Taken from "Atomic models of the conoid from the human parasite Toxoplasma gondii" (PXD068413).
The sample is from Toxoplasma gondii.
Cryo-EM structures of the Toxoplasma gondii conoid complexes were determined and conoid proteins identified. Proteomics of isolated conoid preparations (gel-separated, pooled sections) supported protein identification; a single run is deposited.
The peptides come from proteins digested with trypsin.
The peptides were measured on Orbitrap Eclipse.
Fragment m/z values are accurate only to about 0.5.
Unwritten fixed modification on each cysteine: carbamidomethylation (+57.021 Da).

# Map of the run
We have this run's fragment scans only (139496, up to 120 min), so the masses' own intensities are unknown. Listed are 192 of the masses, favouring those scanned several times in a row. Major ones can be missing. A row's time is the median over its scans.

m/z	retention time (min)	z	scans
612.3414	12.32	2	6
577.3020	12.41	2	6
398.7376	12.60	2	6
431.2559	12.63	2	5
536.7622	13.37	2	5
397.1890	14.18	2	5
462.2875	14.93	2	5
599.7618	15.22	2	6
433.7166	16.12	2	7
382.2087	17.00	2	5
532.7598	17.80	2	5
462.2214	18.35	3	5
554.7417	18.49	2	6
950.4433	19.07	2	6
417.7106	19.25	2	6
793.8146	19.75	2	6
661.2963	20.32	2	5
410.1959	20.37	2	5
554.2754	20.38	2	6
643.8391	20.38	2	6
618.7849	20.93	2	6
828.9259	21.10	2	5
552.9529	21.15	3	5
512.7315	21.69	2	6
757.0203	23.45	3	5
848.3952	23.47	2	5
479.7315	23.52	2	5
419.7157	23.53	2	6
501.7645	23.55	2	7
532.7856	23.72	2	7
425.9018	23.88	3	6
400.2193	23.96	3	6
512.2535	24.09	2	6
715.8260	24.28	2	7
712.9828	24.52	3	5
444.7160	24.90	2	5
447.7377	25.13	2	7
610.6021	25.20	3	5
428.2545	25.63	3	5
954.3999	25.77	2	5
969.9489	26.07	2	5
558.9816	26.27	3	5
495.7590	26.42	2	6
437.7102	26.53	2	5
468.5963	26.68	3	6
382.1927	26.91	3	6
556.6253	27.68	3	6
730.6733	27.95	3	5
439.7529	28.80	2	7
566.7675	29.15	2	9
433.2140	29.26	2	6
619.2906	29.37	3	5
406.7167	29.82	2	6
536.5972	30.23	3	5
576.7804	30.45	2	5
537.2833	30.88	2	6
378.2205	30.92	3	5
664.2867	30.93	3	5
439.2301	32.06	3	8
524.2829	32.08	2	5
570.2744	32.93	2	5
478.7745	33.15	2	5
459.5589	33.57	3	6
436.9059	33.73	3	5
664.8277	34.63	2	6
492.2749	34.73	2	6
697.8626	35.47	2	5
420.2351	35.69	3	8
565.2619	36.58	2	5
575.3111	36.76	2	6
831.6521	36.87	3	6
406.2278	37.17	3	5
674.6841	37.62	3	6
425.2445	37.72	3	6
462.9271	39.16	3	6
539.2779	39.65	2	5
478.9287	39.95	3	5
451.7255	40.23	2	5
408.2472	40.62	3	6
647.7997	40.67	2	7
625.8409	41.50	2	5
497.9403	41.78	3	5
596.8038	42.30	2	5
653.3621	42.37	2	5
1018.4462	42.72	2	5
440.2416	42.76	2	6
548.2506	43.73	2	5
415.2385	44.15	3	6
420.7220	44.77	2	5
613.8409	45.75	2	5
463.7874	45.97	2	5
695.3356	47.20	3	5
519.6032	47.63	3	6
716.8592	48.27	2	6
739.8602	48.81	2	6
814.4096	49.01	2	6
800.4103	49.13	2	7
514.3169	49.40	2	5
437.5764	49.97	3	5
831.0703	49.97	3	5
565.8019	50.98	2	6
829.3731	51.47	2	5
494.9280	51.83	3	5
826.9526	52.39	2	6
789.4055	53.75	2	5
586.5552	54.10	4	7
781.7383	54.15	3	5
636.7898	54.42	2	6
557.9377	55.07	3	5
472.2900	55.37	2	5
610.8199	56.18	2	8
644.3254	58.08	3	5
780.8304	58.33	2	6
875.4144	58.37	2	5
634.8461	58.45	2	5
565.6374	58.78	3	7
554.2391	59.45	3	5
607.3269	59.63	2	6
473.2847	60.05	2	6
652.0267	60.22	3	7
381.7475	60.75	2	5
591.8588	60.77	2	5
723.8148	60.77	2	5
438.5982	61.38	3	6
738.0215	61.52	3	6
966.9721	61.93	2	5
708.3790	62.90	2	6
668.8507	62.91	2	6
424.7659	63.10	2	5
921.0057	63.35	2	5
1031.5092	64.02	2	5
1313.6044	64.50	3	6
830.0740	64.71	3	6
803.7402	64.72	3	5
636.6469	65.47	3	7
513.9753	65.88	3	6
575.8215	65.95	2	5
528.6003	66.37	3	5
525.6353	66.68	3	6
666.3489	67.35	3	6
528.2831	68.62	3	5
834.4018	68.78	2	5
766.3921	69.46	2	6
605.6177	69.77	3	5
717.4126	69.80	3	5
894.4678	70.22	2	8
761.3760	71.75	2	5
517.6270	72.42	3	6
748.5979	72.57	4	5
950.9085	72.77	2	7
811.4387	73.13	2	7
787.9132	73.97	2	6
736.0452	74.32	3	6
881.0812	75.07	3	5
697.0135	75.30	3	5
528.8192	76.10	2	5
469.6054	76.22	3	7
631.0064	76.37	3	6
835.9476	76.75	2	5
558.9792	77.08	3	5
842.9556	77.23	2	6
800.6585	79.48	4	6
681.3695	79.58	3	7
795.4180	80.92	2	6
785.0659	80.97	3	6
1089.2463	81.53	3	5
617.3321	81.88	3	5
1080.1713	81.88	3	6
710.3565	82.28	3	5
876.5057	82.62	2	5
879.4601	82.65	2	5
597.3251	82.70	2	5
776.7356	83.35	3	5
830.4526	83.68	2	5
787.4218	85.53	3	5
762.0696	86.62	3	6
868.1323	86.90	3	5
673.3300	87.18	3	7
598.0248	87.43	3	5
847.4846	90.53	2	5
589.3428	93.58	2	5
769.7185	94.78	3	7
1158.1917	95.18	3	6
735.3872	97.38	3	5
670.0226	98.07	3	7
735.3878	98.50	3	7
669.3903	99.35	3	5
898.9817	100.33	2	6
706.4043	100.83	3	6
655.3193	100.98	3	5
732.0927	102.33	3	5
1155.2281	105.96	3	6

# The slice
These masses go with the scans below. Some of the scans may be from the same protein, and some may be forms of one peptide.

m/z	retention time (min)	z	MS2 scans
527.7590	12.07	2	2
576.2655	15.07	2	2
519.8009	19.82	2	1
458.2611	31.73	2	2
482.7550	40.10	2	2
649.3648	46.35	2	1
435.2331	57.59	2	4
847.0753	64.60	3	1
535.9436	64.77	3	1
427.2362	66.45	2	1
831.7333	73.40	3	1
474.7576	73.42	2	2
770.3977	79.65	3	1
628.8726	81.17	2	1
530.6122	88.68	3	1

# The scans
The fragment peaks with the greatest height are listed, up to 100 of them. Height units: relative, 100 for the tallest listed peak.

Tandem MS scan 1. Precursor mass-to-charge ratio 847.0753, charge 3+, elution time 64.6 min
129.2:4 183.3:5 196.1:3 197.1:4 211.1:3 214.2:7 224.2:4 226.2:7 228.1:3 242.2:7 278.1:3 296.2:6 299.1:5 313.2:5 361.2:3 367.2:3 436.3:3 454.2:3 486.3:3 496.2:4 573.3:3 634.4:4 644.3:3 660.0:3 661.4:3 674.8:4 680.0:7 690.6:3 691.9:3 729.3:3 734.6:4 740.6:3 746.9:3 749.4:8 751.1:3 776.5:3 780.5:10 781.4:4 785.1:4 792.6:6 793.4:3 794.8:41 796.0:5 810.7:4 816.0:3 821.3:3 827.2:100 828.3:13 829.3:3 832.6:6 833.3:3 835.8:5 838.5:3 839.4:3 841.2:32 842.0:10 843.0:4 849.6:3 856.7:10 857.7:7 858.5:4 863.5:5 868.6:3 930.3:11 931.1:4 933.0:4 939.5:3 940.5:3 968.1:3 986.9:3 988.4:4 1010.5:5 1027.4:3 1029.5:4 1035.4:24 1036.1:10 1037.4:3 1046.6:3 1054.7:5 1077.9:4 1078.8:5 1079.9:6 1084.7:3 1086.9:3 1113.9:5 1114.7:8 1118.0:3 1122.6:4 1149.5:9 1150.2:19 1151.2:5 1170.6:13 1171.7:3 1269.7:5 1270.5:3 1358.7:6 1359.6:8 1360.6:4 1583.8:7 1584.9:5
Peak identities: [(436.3, "y(4)"), (780.5, "y(7) +PCS"), (940.5, "y(8) +C"), (1027.4, "y(9) +S"), (1358.7, "y(12) +PFS"), (680.0, "y(12)^2"), (1583.8, "y(14) +PK"), (856.7, "y(16)^2 +GA"), (930.3, "y(17)^2 +F"), (1035.4, "y(19)^2 +PI"), (1149.5, "y(22)^2 +AAS"), (242.2, "b(2) +QL"), (1010.5, "y(9)-NH3"), (224.2, "b(2)-H2O"), (868.6, "b(9)-NH3"), (841.2, "precursor-H2O^3"), (781.4, "y(7) 13C"), (1584.9, "y(14) 13C")]
Interpretation: QLAASPIFGAPKPFSSCPCSSSSR (confident)
From: Delta-aminolevulinic acid dehydratase (HemB, A8CBG3)

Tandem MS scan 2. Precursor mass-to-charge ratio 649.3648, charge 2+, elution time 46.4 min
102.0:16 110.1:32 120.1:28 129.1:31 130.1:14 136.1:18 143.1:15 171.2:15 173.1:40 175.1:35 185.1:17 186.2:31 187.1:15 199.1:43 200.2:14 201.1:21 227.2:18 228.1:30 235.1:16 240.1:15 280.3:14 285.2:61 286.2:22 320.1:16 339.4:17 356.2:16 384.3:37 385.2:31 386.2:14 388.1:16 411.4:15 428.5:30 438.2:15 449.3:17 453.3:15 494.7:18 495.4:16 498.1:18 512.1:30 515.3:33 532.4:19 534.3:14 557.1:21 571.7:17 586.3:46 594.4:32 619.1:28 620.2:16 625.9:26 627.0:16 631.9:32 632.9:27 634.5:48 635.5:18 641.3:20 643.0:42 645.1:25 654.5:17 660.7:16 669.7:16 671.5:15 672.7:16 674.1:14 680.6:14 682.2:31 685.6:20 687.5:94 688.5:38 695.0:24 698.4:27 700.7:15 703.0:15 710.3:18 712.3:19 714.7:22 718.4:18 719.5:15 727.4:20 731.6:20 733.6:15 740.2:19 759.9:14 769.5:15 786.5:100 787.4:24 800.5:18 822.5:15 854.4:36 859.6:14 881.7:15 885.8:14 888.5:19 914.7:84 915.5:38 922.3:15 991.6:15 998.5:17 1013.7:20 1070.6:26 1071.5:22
Peak identities: [(175.1, "y(1) +R"), (428.5, "y(4) +PVG"), (515.3, "y(5) +S"), (586.3, "y(6) +A"), (687.5, "y(7) +T"), (786.5, "y(8) +V"), (914.7, "y(9) +Q"), (1013.7, "y(10) +V"), (171.2, "b(2) +GL"), (285.2, "b(3) +N"), (384.3, "b(4) +V"), (712.3, "b(7) +QVT"), (495.4, "b(5)-NH3"), (143.1, "a(2)"), (688.5, "y(7) 13C"), (787.4, "y(8) 13C"), (915.5, "y(9) 13C")]
Interpretation: GLNVQVTASPVGR (confident)
From: Delta-aminolevulinic acid dehydratase (HemB, A8CBG3)

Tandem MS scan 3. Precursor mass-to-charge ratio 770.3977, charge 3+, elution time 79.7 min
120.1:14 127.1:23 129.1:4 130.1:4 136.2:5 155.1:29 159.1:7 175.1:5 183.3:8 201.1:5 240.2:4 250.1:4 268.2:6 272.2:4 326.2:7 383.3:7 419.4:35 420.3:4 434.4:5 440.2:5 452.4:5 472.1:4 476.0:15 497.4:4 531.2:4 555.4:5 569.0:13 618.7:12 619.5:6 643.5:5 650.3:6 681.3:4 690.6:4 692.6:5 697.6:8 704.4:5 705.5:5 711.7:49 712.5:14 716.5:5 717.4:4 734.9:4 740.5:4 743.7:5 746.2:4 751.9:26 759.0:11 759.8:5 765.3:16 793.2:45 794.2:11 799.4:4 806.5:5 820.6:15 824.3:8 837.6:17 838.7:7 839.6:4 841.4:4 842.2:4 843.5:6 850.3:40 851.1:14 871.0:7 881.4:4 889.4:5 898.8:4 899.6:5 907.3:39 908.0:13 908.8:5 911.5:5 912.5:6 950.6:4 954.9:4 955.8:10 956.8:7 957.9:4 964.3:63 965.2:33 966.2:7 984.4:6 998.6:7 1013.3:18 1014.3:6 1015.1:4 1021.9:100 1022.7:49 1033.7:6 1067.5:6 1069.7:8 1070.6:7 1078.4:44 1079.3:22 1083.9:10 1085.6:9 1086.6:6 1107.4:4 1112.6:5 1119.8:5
Peak identities: [(175.1, "y(1) +R"), (272.2, "y(2) +P"), (740.5, "y(6)"), (837.6, "y(7) +P"), (419.4, "y(7)^2"), (950.6, "y(8) +L"), (476.0, "y(8)^2"), (569.0, "y(9)^2 +W"), (618.7, "y(10)^2 +V"), (711.7, "y(12)^2 +GE"), (793.2, "y(13)^2 +Y"), (850.3, "y(14)^2 +N"), (907.3, "y(15)^2 +N"), (964.3, "y(16)^2 +N"), (1021.9, "y(17)^2 +D"), (1078.4, "y(18)^2 +L"), (155.1, "b(2) +GP"), (268.2, "b(3) +L"), (383.3, "b(4) +D"), (820.6, "y(7)-NH3"), (127.1, "a(2)"), (240.2, "a(3)"), (136.2, "imm(Y)"), (159.1, "imm(W)"), (838.7, "y(7) 13C")]
Interpretation: GPLDNNNYGEVWLPIQARPR (confident)
From: Delta-aminolevulinic acid dehydratase (HemB, A8CBG3)

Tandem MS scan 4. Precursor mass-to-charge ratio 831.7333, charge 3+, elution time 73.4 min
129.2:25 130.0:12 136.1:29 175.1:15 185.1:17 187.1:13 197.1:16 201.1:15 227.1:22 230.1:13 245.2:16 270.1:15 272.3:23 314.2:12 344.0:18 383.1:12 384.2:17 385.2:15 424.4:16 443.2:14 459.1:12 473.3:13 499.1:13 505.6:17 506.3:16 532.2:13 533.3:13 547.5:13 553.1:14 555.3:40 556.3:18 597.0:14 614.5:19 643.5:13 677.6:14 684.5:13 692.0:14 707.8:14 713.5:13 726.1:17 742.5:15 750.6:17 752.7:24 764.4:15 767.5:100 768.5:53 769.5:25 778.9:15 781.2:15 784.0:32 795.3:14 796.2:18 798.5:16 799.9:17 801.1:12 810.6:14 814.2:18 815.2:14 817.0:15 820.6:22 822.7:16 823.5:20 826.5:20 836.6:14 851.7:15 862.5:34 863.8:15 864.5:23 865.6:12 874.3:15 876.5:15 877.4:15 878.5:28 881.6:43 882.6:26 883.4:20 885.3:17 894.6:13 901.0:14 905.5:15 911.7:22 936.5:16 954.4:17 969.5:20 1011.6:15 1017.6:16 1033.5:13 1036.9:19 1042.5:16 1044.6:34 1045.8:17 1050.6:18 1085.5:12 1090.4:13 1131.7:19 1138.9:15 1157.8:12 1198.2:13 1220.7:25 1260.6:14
Peak identities: [(272.3, "y(2) +PR"), (555.3, "y(5) +GLL"), (767.5, "y(7) +PD"), (881.6, "y(8) +N"), (1044.6, "y(9) +Y"), (1131.7, "y(10) +S"), (1033.5, "b(9)"), (136.1, "imm(Y)"), (556.3, "y(5) 13C"), (768.5, "y(7) 13C"), (882.6, "y(8) 13C"), (1045.8, "y(9) 13C")]
Interpretation: VDDELKSVM[Oxidation]AEESYNPDGLLPR (confident)
From: Delta-aminolevulinic acid dehydratase (HemB, A8CBG3)

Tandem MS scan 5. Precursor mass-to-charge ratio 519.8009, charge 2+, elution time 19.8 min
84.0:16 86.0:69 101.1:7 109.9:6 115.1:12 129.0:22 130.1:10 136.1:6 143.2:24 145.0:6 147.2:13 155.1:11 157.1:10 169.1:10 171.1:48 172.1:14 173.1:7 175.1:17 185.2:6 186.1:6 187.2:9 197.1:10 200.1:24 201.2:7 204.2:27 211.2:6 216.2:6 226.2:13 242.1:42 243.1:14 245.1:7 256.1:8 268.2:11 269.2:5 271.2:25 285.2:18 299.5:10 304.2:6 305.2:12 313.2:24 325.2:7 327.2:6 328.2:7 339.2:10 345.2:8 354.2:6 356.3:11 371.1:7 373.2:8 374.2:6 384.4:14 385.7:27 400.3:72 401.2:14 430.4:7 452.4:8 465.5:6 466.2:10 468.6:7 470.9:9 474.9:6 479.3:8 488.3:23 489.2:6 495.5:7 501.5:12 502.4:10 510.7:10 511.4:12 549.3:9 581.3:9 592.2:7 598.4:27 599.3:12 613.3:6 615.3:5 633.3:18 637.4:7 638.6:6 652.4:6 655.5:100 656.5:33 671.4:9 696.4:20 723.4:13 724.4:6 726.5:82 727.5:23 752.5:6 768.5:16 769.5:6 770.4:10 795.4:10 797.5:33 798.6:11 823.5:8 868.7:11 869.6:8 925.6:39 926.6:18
Peak identities: [(147.2, "y(1) +K"), (204.2, "y(2) +G"), (400.3, "y(4) +PV"), (501.5, "y(5) +T"), (598.4, "y(6) +P"), (655.5, "y(7) +G"), (328.2, "y(7)^2"), (726.5, "y(8) +A"), (797.5, "y(9) +A"), (925.6, "y(11) +GA"), (171.1, "b(2) +LG"), (242.1, "b(3) +A"), (313.2, "b(4) +A"), (186.1, "y(2)-H2O"), (187.2, "y(2)-NH3"), (581.3, "y(6)-NH3"), (637.4, "y(7)-H2O"), (143.2, "a(2)"), (356.3, "a(5)"), (285.2, "a(4) or y(3)-H2O"), (510.7, "precursor-H2O^2"), (401.2, "y(4) 13C"), (599.3, "y(6) 13C"), (656.5, "y(7) 13C"), (727.5, "y(8) 13C"), (798.6, "y(9) 13C"), (926.6, "y(11) 13C")]
Interpretation: LGAAAGPTPVGK (confident)
From: Delta-aminolevulinic acid dehydratase (HemB, A8CBG3)

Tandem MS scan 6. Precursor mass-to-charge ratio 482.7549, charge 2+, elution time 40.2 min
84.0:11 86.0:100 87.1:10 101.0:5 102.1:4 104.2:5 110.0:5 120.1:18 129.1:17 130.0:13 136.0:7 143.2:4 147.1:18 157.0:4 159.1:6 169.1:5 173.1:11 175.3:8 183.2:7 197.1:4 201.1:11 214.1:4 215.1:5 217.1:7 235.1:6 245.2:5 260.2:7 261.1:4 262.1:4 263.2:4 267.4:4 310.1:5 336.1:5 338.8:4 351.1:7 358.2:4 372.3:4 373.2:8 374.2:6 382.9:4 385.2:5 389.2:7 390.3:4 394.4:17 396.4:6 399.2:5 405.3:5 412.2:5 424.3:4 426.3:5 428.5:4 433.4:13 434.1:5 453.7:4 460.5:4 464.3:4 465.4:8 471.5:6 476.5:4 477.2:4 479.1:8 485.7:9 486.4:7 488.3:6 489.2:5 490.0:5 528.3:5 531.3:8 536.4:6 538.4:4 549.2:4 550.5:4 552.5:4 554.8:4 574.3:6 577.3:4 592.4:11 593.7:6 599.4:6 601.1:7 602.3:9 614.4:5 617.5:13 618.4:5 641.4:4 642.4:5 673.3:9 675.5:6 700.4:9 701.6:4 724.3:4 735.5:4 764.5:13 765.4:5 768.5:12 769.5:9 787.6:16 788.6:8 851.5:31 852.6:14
Peak identities: [(147.1, "y(1) +K"), (260.2, "y(2) +L"), (373.2, "y(3) +L"), (488.3, "y(4) +D"), (617.5, "y(5) +E"), (764.5, "y(6) +M[Oxidation]"), (851.5, "y(7) +S"), (201.1, "b(2) +LS"), (477.2, "b(4) +M[Oxidation]E"), (592.4, "b(5) +D"), (129.1, "y(1)-H2O"), (599.4, "y(5)-H2O"), (183.2, "b(2)-H2O"), (574.3, "b(5)-H2O"), (173.1, "a(2)"), (618.4, "y(5) 13C"), (765.4, "y(6) 13C"), (852.6, "y(7) 13C")]
Interpretation: LSM[Oxidation]EDLLK (confident)
From: Delta-aminolevulinic acid dehydratase (HemB, A8CBG3)

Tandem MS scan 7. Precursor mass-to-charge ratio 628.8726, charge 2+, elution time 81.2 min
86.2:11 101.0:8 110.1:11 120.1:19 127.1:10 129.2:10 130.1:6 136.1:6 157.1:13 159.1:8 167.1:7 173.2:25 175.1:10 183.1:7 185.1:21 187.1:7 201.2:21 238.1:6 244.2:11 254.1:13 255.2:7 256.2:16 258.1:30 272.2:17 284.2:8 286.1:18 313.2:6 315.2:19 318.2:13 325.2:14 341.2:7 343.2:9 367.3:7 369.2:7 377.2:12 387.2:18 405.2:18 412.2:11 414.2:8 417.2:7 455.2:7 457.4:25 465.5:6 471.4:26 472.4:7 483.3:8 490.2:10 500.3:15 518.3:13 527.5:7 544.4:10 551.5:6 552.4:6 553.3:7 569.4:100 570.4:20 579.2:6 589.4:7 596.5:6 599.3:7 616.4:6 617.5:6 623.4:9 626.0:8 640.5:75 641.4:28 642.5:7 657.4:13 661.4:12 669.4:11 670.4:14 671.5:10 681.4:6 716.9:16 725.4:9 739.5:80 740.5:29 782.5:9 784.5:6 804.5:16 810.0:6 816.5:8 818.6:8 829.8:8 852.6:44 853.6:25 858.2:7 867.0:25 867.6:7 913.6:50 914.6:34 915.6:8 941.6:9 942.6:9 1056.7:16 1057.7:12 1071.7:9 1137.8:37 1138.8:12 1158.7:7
Peak identities: [(175.1, "y(1) +R"), (472.4, "y(4) +PLS"), (569.4, "y(5) +P"), (640.5, "y(6) +A"), (739.5, "y(7) +V"), (852.6, "y(8) +L"), (1056.7, "y(10) +GF"), (201.2, "b(2) +SL"), (258.1, "b(3) +G"), (405.2, "b(4) +F"), (518.3, "b(5) +L"), (617.5, "b(6) +V"), (157.1, "y(1)-H2O"), (244.2, "y(2)-H2O"), (455.2, "y(4)-NH3"), (552.4, "y(5)-NH3"), (623.4, "y(6)-NH3"), (183.1, "b(2)-H2O"), (387.2, "b(4)-H2O"), (599.3, "b(6)-H2O"), (670.4, "b(7)-H2O"), (173.2, "a(2)"), (377.2, "a(4)"), (589.4, "a(6)"), (500.3, "b(5)-H2O or y(9)^2"), (86.2, "imm(L/I)"), (120.1, "imm(F)"), (570.4, "y(5) 13C"), (641.4, "y(6) 13C"), (740.5, "y(7) 13C"), (853.6, "y(8) 13C"), (1057.7, "y(10) 13C")]
Interpretation: SLGFLVAPPLSR (confident)
From: Delta-aminolevulinic acid dehydratase (HemB, A8CBG3)

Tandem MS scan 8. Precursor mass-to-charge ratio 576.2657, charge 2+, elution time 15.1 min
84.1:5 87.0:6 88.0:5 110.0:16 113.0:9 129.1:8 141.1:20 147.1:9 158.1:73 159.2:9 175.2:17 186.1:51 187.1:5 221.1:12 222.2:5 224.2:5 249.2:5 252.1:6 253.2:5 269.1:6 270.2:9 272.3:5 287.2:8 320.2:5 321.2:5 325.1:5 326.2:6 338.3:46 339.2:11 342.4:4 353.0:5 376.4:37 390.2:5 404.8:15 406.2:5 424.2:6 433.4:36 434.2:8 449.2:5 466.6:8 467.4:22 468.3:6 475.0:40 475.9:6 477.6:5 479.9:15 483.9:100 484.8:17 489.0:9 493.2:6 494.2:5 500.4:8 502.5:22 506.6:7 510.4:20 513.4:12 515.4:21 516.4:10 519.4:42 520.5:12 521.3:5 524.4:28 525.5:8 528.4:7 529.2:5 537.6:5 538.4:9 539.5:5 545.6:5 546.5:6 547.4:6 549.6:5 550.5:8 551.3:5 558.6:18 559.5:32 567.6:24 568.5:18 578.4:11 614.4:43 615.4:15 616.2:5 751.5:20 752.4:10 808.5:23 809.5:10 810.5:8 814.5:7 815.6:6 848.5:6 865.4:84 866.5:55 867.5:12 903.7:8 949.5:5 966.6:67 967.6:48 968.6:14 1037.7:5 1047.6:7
Peak identities: [(175.2, "y(1) +R"), (338.3, "y(2) +Y"), (467.4, "y(3) +E"), (614.4, "y(4) +F"), (751.5, "y(5) +H"), (376.4, "y(5)^2"), (808.5, "y(6) +G"), (404.8, "y(6)^2"), (865.4, "y(7) +G"), (433.4, "y(7)^2"), (966.6, "y(8) +T"), (483.9, "y(8)^2"), (1037.7, "y(9) +A"), (519.4, "y(9)^2"), (186.1, "b(2) +NA"), (287.2, "b(3) +T"), (538.4, "b(6) +GGH"), (814.5, "b(8) +FE"), (320.2, "y(2)-H2O"), (321.2, "y(2)-NH3"), (449.2, "y(3)-H2O"), (848.5, "y(7)-NH3"), (270.2, "b(3)-NH3"), (326.2, "b(4)-H2O"), (158.1, "a(2)"), (567.6, "precursor-H2O^2"), (110.0, "imm(H)"), (468.3, "y(3) 13C"), (615.4, "y(4) 13C"), (752.4, "y(5) 13C"), (809.5, "y(6) 13C"), (866.5, "y(7) 13C"), (967.6, "y(8) 13C")]
Interpretation: NATGGHFEYR (confident)
From: Putative eukaryotic initiation factor-4E (TGRH88_043180, A0A7J6K1B8)

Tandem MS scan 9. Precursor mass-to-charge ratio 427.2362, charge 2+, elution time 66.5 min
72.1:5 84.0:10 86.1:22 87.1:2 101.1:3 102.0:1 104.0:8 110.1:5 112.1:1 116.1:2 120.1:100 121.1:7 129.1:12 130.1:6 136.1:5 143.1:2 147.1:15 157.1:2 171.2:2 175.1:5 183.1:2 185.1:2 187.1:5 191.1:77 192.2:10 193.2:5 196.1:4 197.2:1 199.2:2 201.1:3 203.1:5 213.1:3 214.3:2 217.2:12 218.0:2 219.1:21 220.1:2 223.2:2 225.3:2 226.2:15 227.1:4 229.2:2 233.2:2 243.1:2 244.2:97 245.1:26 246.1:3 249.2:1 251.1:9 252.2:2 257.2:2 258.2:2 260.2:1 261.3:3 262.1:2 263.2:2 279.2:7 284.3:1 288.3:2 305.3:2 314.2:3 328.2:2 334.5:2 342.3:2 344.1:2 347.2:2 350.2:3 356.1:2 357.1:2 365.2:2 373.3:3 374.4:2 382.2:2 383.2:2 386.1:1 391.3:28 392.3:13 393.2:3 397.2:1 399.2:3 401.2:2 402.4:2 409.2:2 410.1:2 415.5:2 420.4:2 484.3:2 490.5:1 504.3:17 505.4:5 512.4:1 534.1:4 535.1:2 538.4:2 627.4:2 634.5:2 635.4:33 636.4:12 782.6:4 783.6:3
Peak identities: [(147.1, "y(1) +K"), (244.2, "y(2) +P"), (391.3, "y(3) +F"), (504.3, "y(4) +L"), (635.4, "y(5) +M"), (782.6, "y(6) +F"), (219.1, "b(2) +AF"), (350.2, "b(3) +M"), (129.1, "y(1)-H2O"), (226.2, "y(2)-H2O"), (373.3, "y(3)-H2O"), (201.1, "b(2)-H2O"), (191.1, "a(2)"), (86.1, "imm(L/I)"), (104.0, "imm(M)"), (120.1, "imm(F)"), (505.4, "y(4) 13C"), (636.4, "y(5) 13C"), (783.6, "y(6) 13C")]
Interpretation: AFMLFPK (confident)
From: Delta-aminolevulinic acid dehydratase (HemB, A8CBG3)

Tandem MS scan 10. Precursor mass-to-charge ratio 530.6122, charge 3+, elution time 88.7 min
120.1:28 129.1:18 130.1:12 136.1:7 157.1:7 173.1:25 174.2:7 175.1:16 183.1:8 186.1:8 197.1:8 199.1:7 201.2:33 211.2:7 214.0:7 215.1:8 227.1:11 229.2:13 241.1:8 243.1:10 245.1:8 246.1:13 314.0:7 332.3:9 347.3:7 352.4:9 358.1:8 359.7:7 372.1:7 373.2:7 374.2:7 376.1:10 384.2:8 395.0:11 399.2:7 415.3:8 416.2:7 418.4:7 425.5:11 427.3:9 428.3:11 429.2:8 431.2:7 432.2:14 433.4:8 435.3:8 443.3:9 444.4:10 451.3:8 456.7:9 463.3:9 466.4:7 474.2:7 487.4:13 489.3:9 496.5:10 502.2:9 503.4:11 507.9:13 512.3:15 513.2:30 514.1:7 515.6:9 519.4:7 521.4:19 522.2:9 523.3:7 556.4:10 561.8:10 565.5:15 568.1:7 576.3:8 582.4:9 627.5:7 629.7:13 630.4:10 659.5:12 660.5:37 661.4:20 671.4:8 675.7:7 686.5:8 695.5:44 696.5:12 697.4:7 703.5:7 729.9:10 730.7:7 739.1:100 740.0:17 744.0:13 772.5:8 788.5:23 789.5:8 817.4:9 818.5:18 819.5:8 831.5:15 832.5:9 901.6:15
Peak identities: [(175.1, "y(1) +R"), (246.1, "y(2) +A"), (432.2, "y(4) +GE"), (660.5, "y(6) +EV"), (788.5, "y(7) +K"), (395.0, "y(7)^2"), (901.6, "y(8) +L"), (451.3, "y(8)^2"), (507.9, "y(9)^2 +L"), (565.5, "y(10)^2 +D"), (695.5, "y(12)^2 +ME"), (739.1, "y(13)^2 +S"), (201.2, "b(2) +LS"), (332.3, "b(3) +M"), (576.3, "b(5) +ED"), (157.1, "y(1)-H2O"), (229.2, "y(2)-NH3"), (183.1, "b(2)-H2O"), (173.1, "a(2)"), (661.4, "y(6) 13C"), (789.5, "y(7) 13C")]
Interpretation: LSMEDLLKEVGEAR (confident)
From: Delta-aminolevulinic acid dehydratase (HemB, A8CBG3)

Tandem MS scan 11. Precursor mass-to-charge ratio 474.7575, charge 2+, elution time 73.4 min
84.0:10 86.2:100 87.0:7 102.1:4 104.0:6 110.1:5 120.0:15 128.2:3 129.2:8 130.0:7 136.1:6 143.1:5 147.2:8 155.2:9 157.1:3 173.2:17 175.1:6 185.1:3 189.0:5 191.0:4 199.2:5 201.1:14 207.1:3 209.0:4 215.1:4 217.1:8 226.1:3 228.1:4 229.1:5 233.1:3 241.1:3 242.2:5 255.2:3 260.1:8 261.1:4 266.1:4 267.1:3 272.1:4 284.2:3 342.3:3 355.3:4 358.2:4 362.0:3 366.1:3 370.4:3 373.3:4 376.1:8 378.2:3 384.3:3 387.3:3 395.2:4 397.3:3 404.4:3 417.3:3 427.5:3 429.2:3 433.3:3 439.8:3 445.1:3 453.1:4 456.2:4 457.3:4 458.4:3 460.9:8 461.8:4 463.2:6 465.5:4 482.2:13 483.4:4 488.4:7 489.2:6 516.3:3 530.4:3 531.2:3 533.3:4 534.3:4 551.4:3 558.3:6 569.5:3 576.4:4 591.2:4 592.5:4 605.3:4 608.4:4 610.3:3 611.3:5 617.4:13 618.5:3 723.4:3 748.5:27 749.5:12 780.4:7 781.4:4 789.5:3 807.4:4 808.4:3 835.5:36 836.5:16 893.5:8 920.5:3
Compared with scan 6, the neutral mass is about 15.99 Da lighter. Recurring here: scan 6's b(2), y(1), y(2), y(3), y(4) and y(5). Moved by the same mass: that scan's y(6) to 748.5, y(7) to 835.5.
Peak identities: [(147.2, "y(1) +K"), (260.1, "y(2) +L"), (373.3, "y(3) +L"), (488.4, "y(4) +D"), (617.4, "y(5) +E"), (748.5, "y(6) +M"), (835.5, "y(7) +S"), (201.1, "b(2) +LS"), (129.2, "y(1)-H2O"), (355.3, "y(3)-H2O"), (558.3, "b(5)-H2O"), (173.2, "a(2)"), (104.0, "imm(M)"), (618.5, "y(5) 13C"), (749.5, "y(6) 13C"), (836.5, "y(7) 13C")]
Interpretation: LSMEDLLK (confident)
From: Delta-aminolevulinic acid dehydratase (HemB, A8CBG3)

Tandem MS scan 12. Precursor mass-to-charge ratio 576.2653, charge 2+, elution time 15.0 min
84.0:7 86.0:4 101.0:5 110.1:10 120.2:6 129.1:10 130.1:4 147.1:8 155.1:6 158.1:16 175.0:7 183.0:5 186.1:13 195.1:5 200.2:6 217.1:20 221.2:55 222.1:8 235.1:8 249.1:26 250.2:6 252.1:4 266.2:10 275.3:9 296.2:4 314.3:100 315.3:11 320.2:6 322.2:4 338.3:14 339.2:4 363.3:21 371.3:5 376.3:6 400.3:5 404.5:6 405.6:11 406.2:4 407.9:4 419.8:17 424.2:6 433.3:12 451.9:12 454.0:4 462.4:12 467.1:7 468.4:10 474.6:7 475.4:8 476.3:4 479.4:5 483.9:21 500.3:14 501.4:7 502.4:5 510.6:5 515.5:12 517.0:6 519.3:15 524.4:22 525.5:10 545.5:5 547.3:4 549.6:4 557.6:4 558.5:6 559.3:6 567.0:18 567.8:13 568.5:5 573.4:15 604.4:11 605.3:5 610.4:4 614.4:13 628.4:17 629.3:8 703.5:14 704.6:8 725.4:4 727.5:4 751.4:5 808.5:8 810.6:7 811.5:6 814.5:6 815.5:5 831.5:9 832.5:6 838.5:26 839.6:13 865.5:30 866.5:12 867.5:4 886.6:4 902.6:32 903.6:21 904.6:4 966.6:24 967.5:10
Same precursor as scan 8 and at about the same time. Shared peaks include that scan's y(4), y(5), y(6), y(7), y(7)^2, y(8), y(8)^2 and y(9)^2.
Peak identities: [(338.3, "y(2) +YR"), (614.4, "y(4) +FE"), (751.4, "y(5) +H"), (808.5, "y(6) +G"), (865.5, "y(7) +G"), (433.3, "y(7)^2"), (966.6, "y(8) +T"), (483.9, "y(8)^2"), (519.3, "y(9)^2 +A"), (186.1, "b(2) +NA"), (814.5, "b(8)"), (320.2, "y(2)-H2O"), (158.1, "a(2) or y(1)-NH3"), (110.1, "imm(H)"), (120.2, "imm(F)"), (866.5, "y(7) 13C"), (967.5, "y(8) 13C")]
Interpretation: NATGGHFEYR (confident)
From: Putative eukaryotic initiation factor-4E (TGRH88_043180, A0A7J6K1B8)

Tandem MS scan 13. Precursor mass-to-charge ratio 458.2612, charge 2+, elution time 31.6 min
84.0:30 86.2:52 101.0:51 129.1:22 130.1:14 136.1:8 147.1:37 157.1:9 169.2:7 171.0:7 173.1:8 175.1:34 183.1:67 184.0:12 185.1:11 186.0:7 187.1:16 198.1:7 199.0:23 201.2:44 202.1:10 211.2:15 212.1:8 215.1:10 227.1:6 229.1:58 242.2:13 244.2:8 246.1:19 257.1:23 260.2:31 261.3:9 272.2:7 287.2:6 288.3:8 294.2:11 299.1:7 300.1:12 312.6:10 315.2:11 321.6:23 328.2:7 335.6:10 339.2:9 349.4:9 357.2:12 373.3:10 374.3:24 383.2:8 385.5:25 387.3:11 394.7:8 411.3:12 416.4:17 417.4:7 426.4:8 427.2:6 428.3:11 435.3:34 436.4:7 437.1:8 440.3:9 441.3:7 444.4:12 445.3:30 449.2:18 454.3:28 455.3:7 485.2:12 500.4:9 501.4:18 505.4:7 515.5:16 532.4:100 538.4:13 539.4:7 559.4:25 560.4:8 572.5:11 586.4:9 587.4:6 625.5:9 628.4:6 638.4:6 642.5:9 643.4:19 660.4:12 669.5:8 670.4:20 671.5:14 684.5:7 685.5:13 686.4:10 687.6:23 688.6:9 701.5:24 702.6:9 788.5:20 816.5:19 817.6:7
Peak identities: [(147.1, "y(1) +K"), (260.2, "y(2) +L"), (373.3, "y(3) +L"), (444.4, "y(4) +A"), (559.4, "y(5) +D"), (229.1, "b(2) +EV"), (357.2, "b(3) +Q"), (129.1, "y(1)-H2O"), (242.2, "y(2)-H2O"), (339.2, "b(3)-H2O"), (638.4, "b(6)-H2O"), (201.2, "a(2)"), (628.4, "a(6)"), (449.2, "precursor-H2O^2"), (86.2, "imm(L/I)"), (560.4, "y(5) 13C")]
Interpretation: EVQDALLK (confident)
From: Putative eukaryotic initiation factor-4E (TGRH88_043180, A0A7J6K1B8)

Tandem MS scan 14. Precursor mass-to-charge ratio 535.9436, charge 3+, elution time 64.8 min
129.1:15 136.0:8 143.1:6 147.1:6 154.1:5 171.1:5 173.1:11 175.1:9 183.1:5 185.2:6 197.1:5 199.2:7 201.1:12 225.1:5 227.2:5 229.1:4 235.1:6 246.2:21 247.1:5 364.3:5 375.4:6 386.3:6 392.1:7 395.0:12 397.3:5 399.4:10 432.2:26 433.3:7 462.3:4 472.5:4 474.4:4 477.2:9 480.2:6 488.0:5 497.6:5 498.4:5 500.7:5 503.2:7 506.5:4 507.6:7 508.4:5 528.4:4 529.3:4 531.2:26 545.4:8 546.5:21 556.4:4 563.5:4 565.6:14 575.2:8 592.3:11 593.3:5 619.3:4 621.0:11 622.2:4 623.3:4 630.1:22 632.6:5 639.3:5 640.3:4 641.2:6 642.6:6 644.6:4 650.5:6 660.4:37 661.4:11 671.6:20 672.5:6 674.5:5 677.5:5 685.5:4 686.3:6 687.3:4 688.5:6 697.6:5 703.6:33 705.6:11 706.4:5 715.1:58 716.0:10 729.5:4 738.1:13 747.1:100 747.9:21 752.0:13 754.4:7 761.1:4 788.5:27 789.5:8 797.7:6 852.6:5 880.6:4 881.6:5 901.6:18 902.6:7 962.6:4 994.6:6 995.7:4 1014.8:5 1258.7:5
Compared with scan 10, the neutral mass is about 15.99 Da heavier. Shared peaks include that scan's y(1), y(2), y(4), y(6), y(7), y(7)^2, y(8) and y(10)^2. Shifted by that mass, divided by the ion's charge: that scan's b(5) to 592.3, y(12)^2 to 703.6, y(13)^2 to 747.1.
Peak identities: [(175.1, "y(1) +R"), (246.2, "y(2) +A"), (375.4, "y(3) +E"), (432.2, "y(4) +G"), (531.2, "y(5) +V"), (660.4, "y(6) +E"), (788.5, "y(7) +K"), (395.0, "y(7)^2"), (901.6, "y(8) +L"), (1014.8, "y(9) +L"), (565.6, "y(10)^2 +D"), (1258.7, "y(11) +E"), (630.1, "y(11)^2"), (703.6, "y(12)^2 +M[Oxidation]"), (747.1, "y(13)^2 +S"), (201.1, "b(2) +LS"), (477.2, "b(4) +M[Oxidation]E"), (592.3, "b(5) +D"), (705.6, "b(6) +L"), (621.0, "y(11)-H2O^2"), (738.1, "y(13)-H2O^2"), (173.1, "a(2)"), (433.3, "y(4) 13C"), (593.3, "b(5) 13C"), (661.4, "y(6) 13C"), (706.4, "b(6) 13C"), (789.5, "y(7) 13C"), (902.6, "y(8) 13C")]
Interpretation: LSM[Oxidation]EDLLKEVGEAR (confident)
From: Delta-aminolevulinic acid dehydratase (HemB, A8CBG3)

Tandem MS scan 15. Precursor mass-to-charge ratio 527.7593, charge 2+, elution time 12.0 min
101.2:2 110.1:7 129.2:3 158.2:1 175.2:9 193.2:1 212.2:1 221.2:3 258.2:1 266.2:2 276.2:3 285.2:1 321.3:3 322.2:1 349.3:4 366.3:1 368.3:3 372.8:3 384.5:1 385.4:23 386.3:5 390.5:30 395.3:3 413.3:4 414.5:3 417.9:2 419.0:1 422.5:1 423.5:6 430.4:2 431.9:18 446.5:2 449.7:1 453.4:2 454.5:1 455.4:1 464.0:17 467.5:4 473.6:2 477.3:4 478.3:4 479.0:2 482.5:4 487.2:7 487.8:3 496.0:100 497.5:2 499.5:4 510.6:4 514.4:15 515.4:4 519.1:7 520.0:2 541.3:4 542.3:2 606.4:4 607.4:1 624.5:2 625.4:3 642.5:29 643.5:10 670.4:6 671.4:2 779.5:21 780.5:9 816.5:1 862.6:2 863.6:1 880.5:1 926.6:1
Peak identities: [(175.2, "y(1) +R"), (385.4, "y(3) +PL"), (514.4, "y(4) +E"), (642.5, "y(5) +Q"), (779.5, "y(6) +H"), (390.5, "y(6)^2"), (464.0, "y(7)^2 +M[Oxidation]"), (499.5, "y(8)^2 +A"), (129.2, "b(2) +GA"), (276.2, "b(3) +M[Oxidation]"), (413.3, "b(4) +H"), (541.3, "b(5) +Q"), (670.4, "b(6) +E"), (880.5, "b(8) +PL"), (368.3, "y(3)-NH3"), (624.5, "y(5)-H2O"), (625.4, "y(5)-NH3"), (395.3, "b(4)-H2O"), (862.6, "b(8)-H2O"), (431.9, "b(8)-H2O^2"), (110.1, "imm(H)"), (386.3, "y(3) 13C"), (515.4, "y(4) 13C"), (542.3, "b(5) 13C"), (643.5, "y(5) 13C"), (671.4, "b(6) 13C"), (780.5, "y(6) 13C"), (863.6, "b(8)-H2O 13C")]
Interpretation: GAM[Oxidation]HQEPLR (confident)
From: Delta-aminolevulinic acid dehydratase (HemB, A8CBG3)

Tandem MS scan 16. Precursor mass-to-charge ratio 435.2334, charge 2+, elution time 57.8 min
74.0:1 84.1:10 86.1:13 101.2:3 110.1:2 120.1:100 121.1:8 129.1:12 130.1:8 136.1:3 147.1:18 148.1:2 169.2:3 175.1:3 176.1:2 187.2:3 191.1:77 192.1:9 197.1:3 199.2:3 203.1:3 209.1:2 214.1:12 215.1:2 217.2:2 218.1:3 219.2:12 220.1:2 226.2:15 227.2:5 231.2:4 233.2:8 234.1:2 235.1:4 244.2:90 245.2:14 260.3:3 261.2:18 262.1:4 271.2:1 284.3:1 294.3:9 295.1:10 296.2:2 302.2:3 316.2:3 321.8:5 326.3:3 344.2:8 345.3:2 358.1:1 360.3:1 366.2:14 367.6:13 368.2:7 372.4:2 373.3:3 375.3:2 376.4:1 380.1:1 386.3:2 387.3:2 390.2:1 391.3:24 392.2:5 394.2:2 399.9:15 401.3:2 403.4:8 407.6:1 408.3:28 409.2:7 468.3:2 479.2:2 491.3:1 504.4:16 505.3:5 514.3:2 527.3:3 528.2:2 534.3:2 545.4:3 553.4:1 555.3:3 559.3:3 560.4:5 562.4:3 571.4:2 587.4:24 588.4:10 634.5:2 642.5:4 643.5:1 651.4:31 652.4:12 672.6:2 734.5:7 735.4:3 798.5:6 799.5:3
Against scan 9, the neutral mass is about 15.99 Da heavier. The peaks in common include that scan's b(2), y(1), y(2), y(3) and y(4). Shifted by that mass: scan 9's b(3) to 366.2, y(5) to 651.4, y(6) to 798.5.
Peak identities: [(147.1, "y(1) +K"), (244.2, "y(2) +P"), (391.3, "y(3) +F"), (504.4, "y(4) +L"), (651.4, "y(5) +M[Oxidation]"), (798.5, "y(6) +F"), (399.9, "y(6)^2"), (219.2, "b(2) +AF"), (366.2, "b(3) +M[Oxidation]"), (479.2, "b(4) +L"), (129.1, "y(1)-H2O"), (226.2, "y(2)-H2O"), (373.3, "y(3)-H2O"), (191.1, "a(2)"), (86.1, "imm(L/I)"), (120.1, "imm(F)"), (392.2, "y(3) 13C"), (505.3, "y(4) 13C"), (652.4, "y(5) 13C"), (799.5, "y(6) 13C")]
Interpretation: AFM[Oxidation]LFPK (confident)
From: Delta-aminolevulinic acid dehydratase (HemB, A8CBG3)

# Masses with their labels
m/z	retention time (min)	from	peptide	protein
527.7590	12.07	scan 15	GAM[Oxidation]HQEPLR	HemB
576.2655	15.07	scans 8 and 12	NATGGHFEYR	Putative eukaryotic initiation factor-4E (A0A7J6K1B8)
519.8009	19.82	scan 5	LGAAAGPTPVGK	HemB
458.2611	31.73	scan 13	EVQDALLK	Putative eukaryotic initiation factor-4E (A0A7J6K1B8)
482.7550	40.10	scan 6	LSM[Oxidation]EDLLK	HemB
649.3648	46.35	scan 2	GLNVQVTASPVGR	HemB
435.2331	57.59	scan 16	AFM[Oxidation]LFPK	HemB
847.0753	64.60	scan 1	QLAASPIFGAPKPFSSCPCSSSSR	HemB
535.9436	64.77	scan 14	LSM[Oxidation]EDLLKEVGEAR	HemB
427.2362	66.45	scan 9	AFMLFPK	HemB
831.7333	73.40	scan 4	VDDELKSVM[Oxidation]AEESYNPDGLLPR	HemB
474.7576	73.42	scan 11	LSMEDLLK	HemB
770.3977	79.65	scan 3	GPLDNNNYGEVWLPIQARPR	HemB
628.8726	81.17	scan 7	SLGFLVAPPLSR	HemB
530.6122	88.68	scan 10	LSMEDLLKEVGEAR	HemB

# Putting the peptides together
- Scans 1, 2, 3, 4, 5, 6, 7, 9, 10, 11, 14, 15 and 16: 10 peptides of Delta-aminolevulinic acid dehydratase (HemB, A8CBG3). These scans cover residues 132-143, 162-174, 191-214, 256-267, 286-294, 342-361, 407-420 and 426-454 of its 693 residues.
- Scans 8, 12 and 13: 2 peptides of Putative eukaryotic initiation factor-4E (TGRH88_043180, A0A7J6K1B8). These scans cover residues 119-128 and 191-198 of its 225 residues.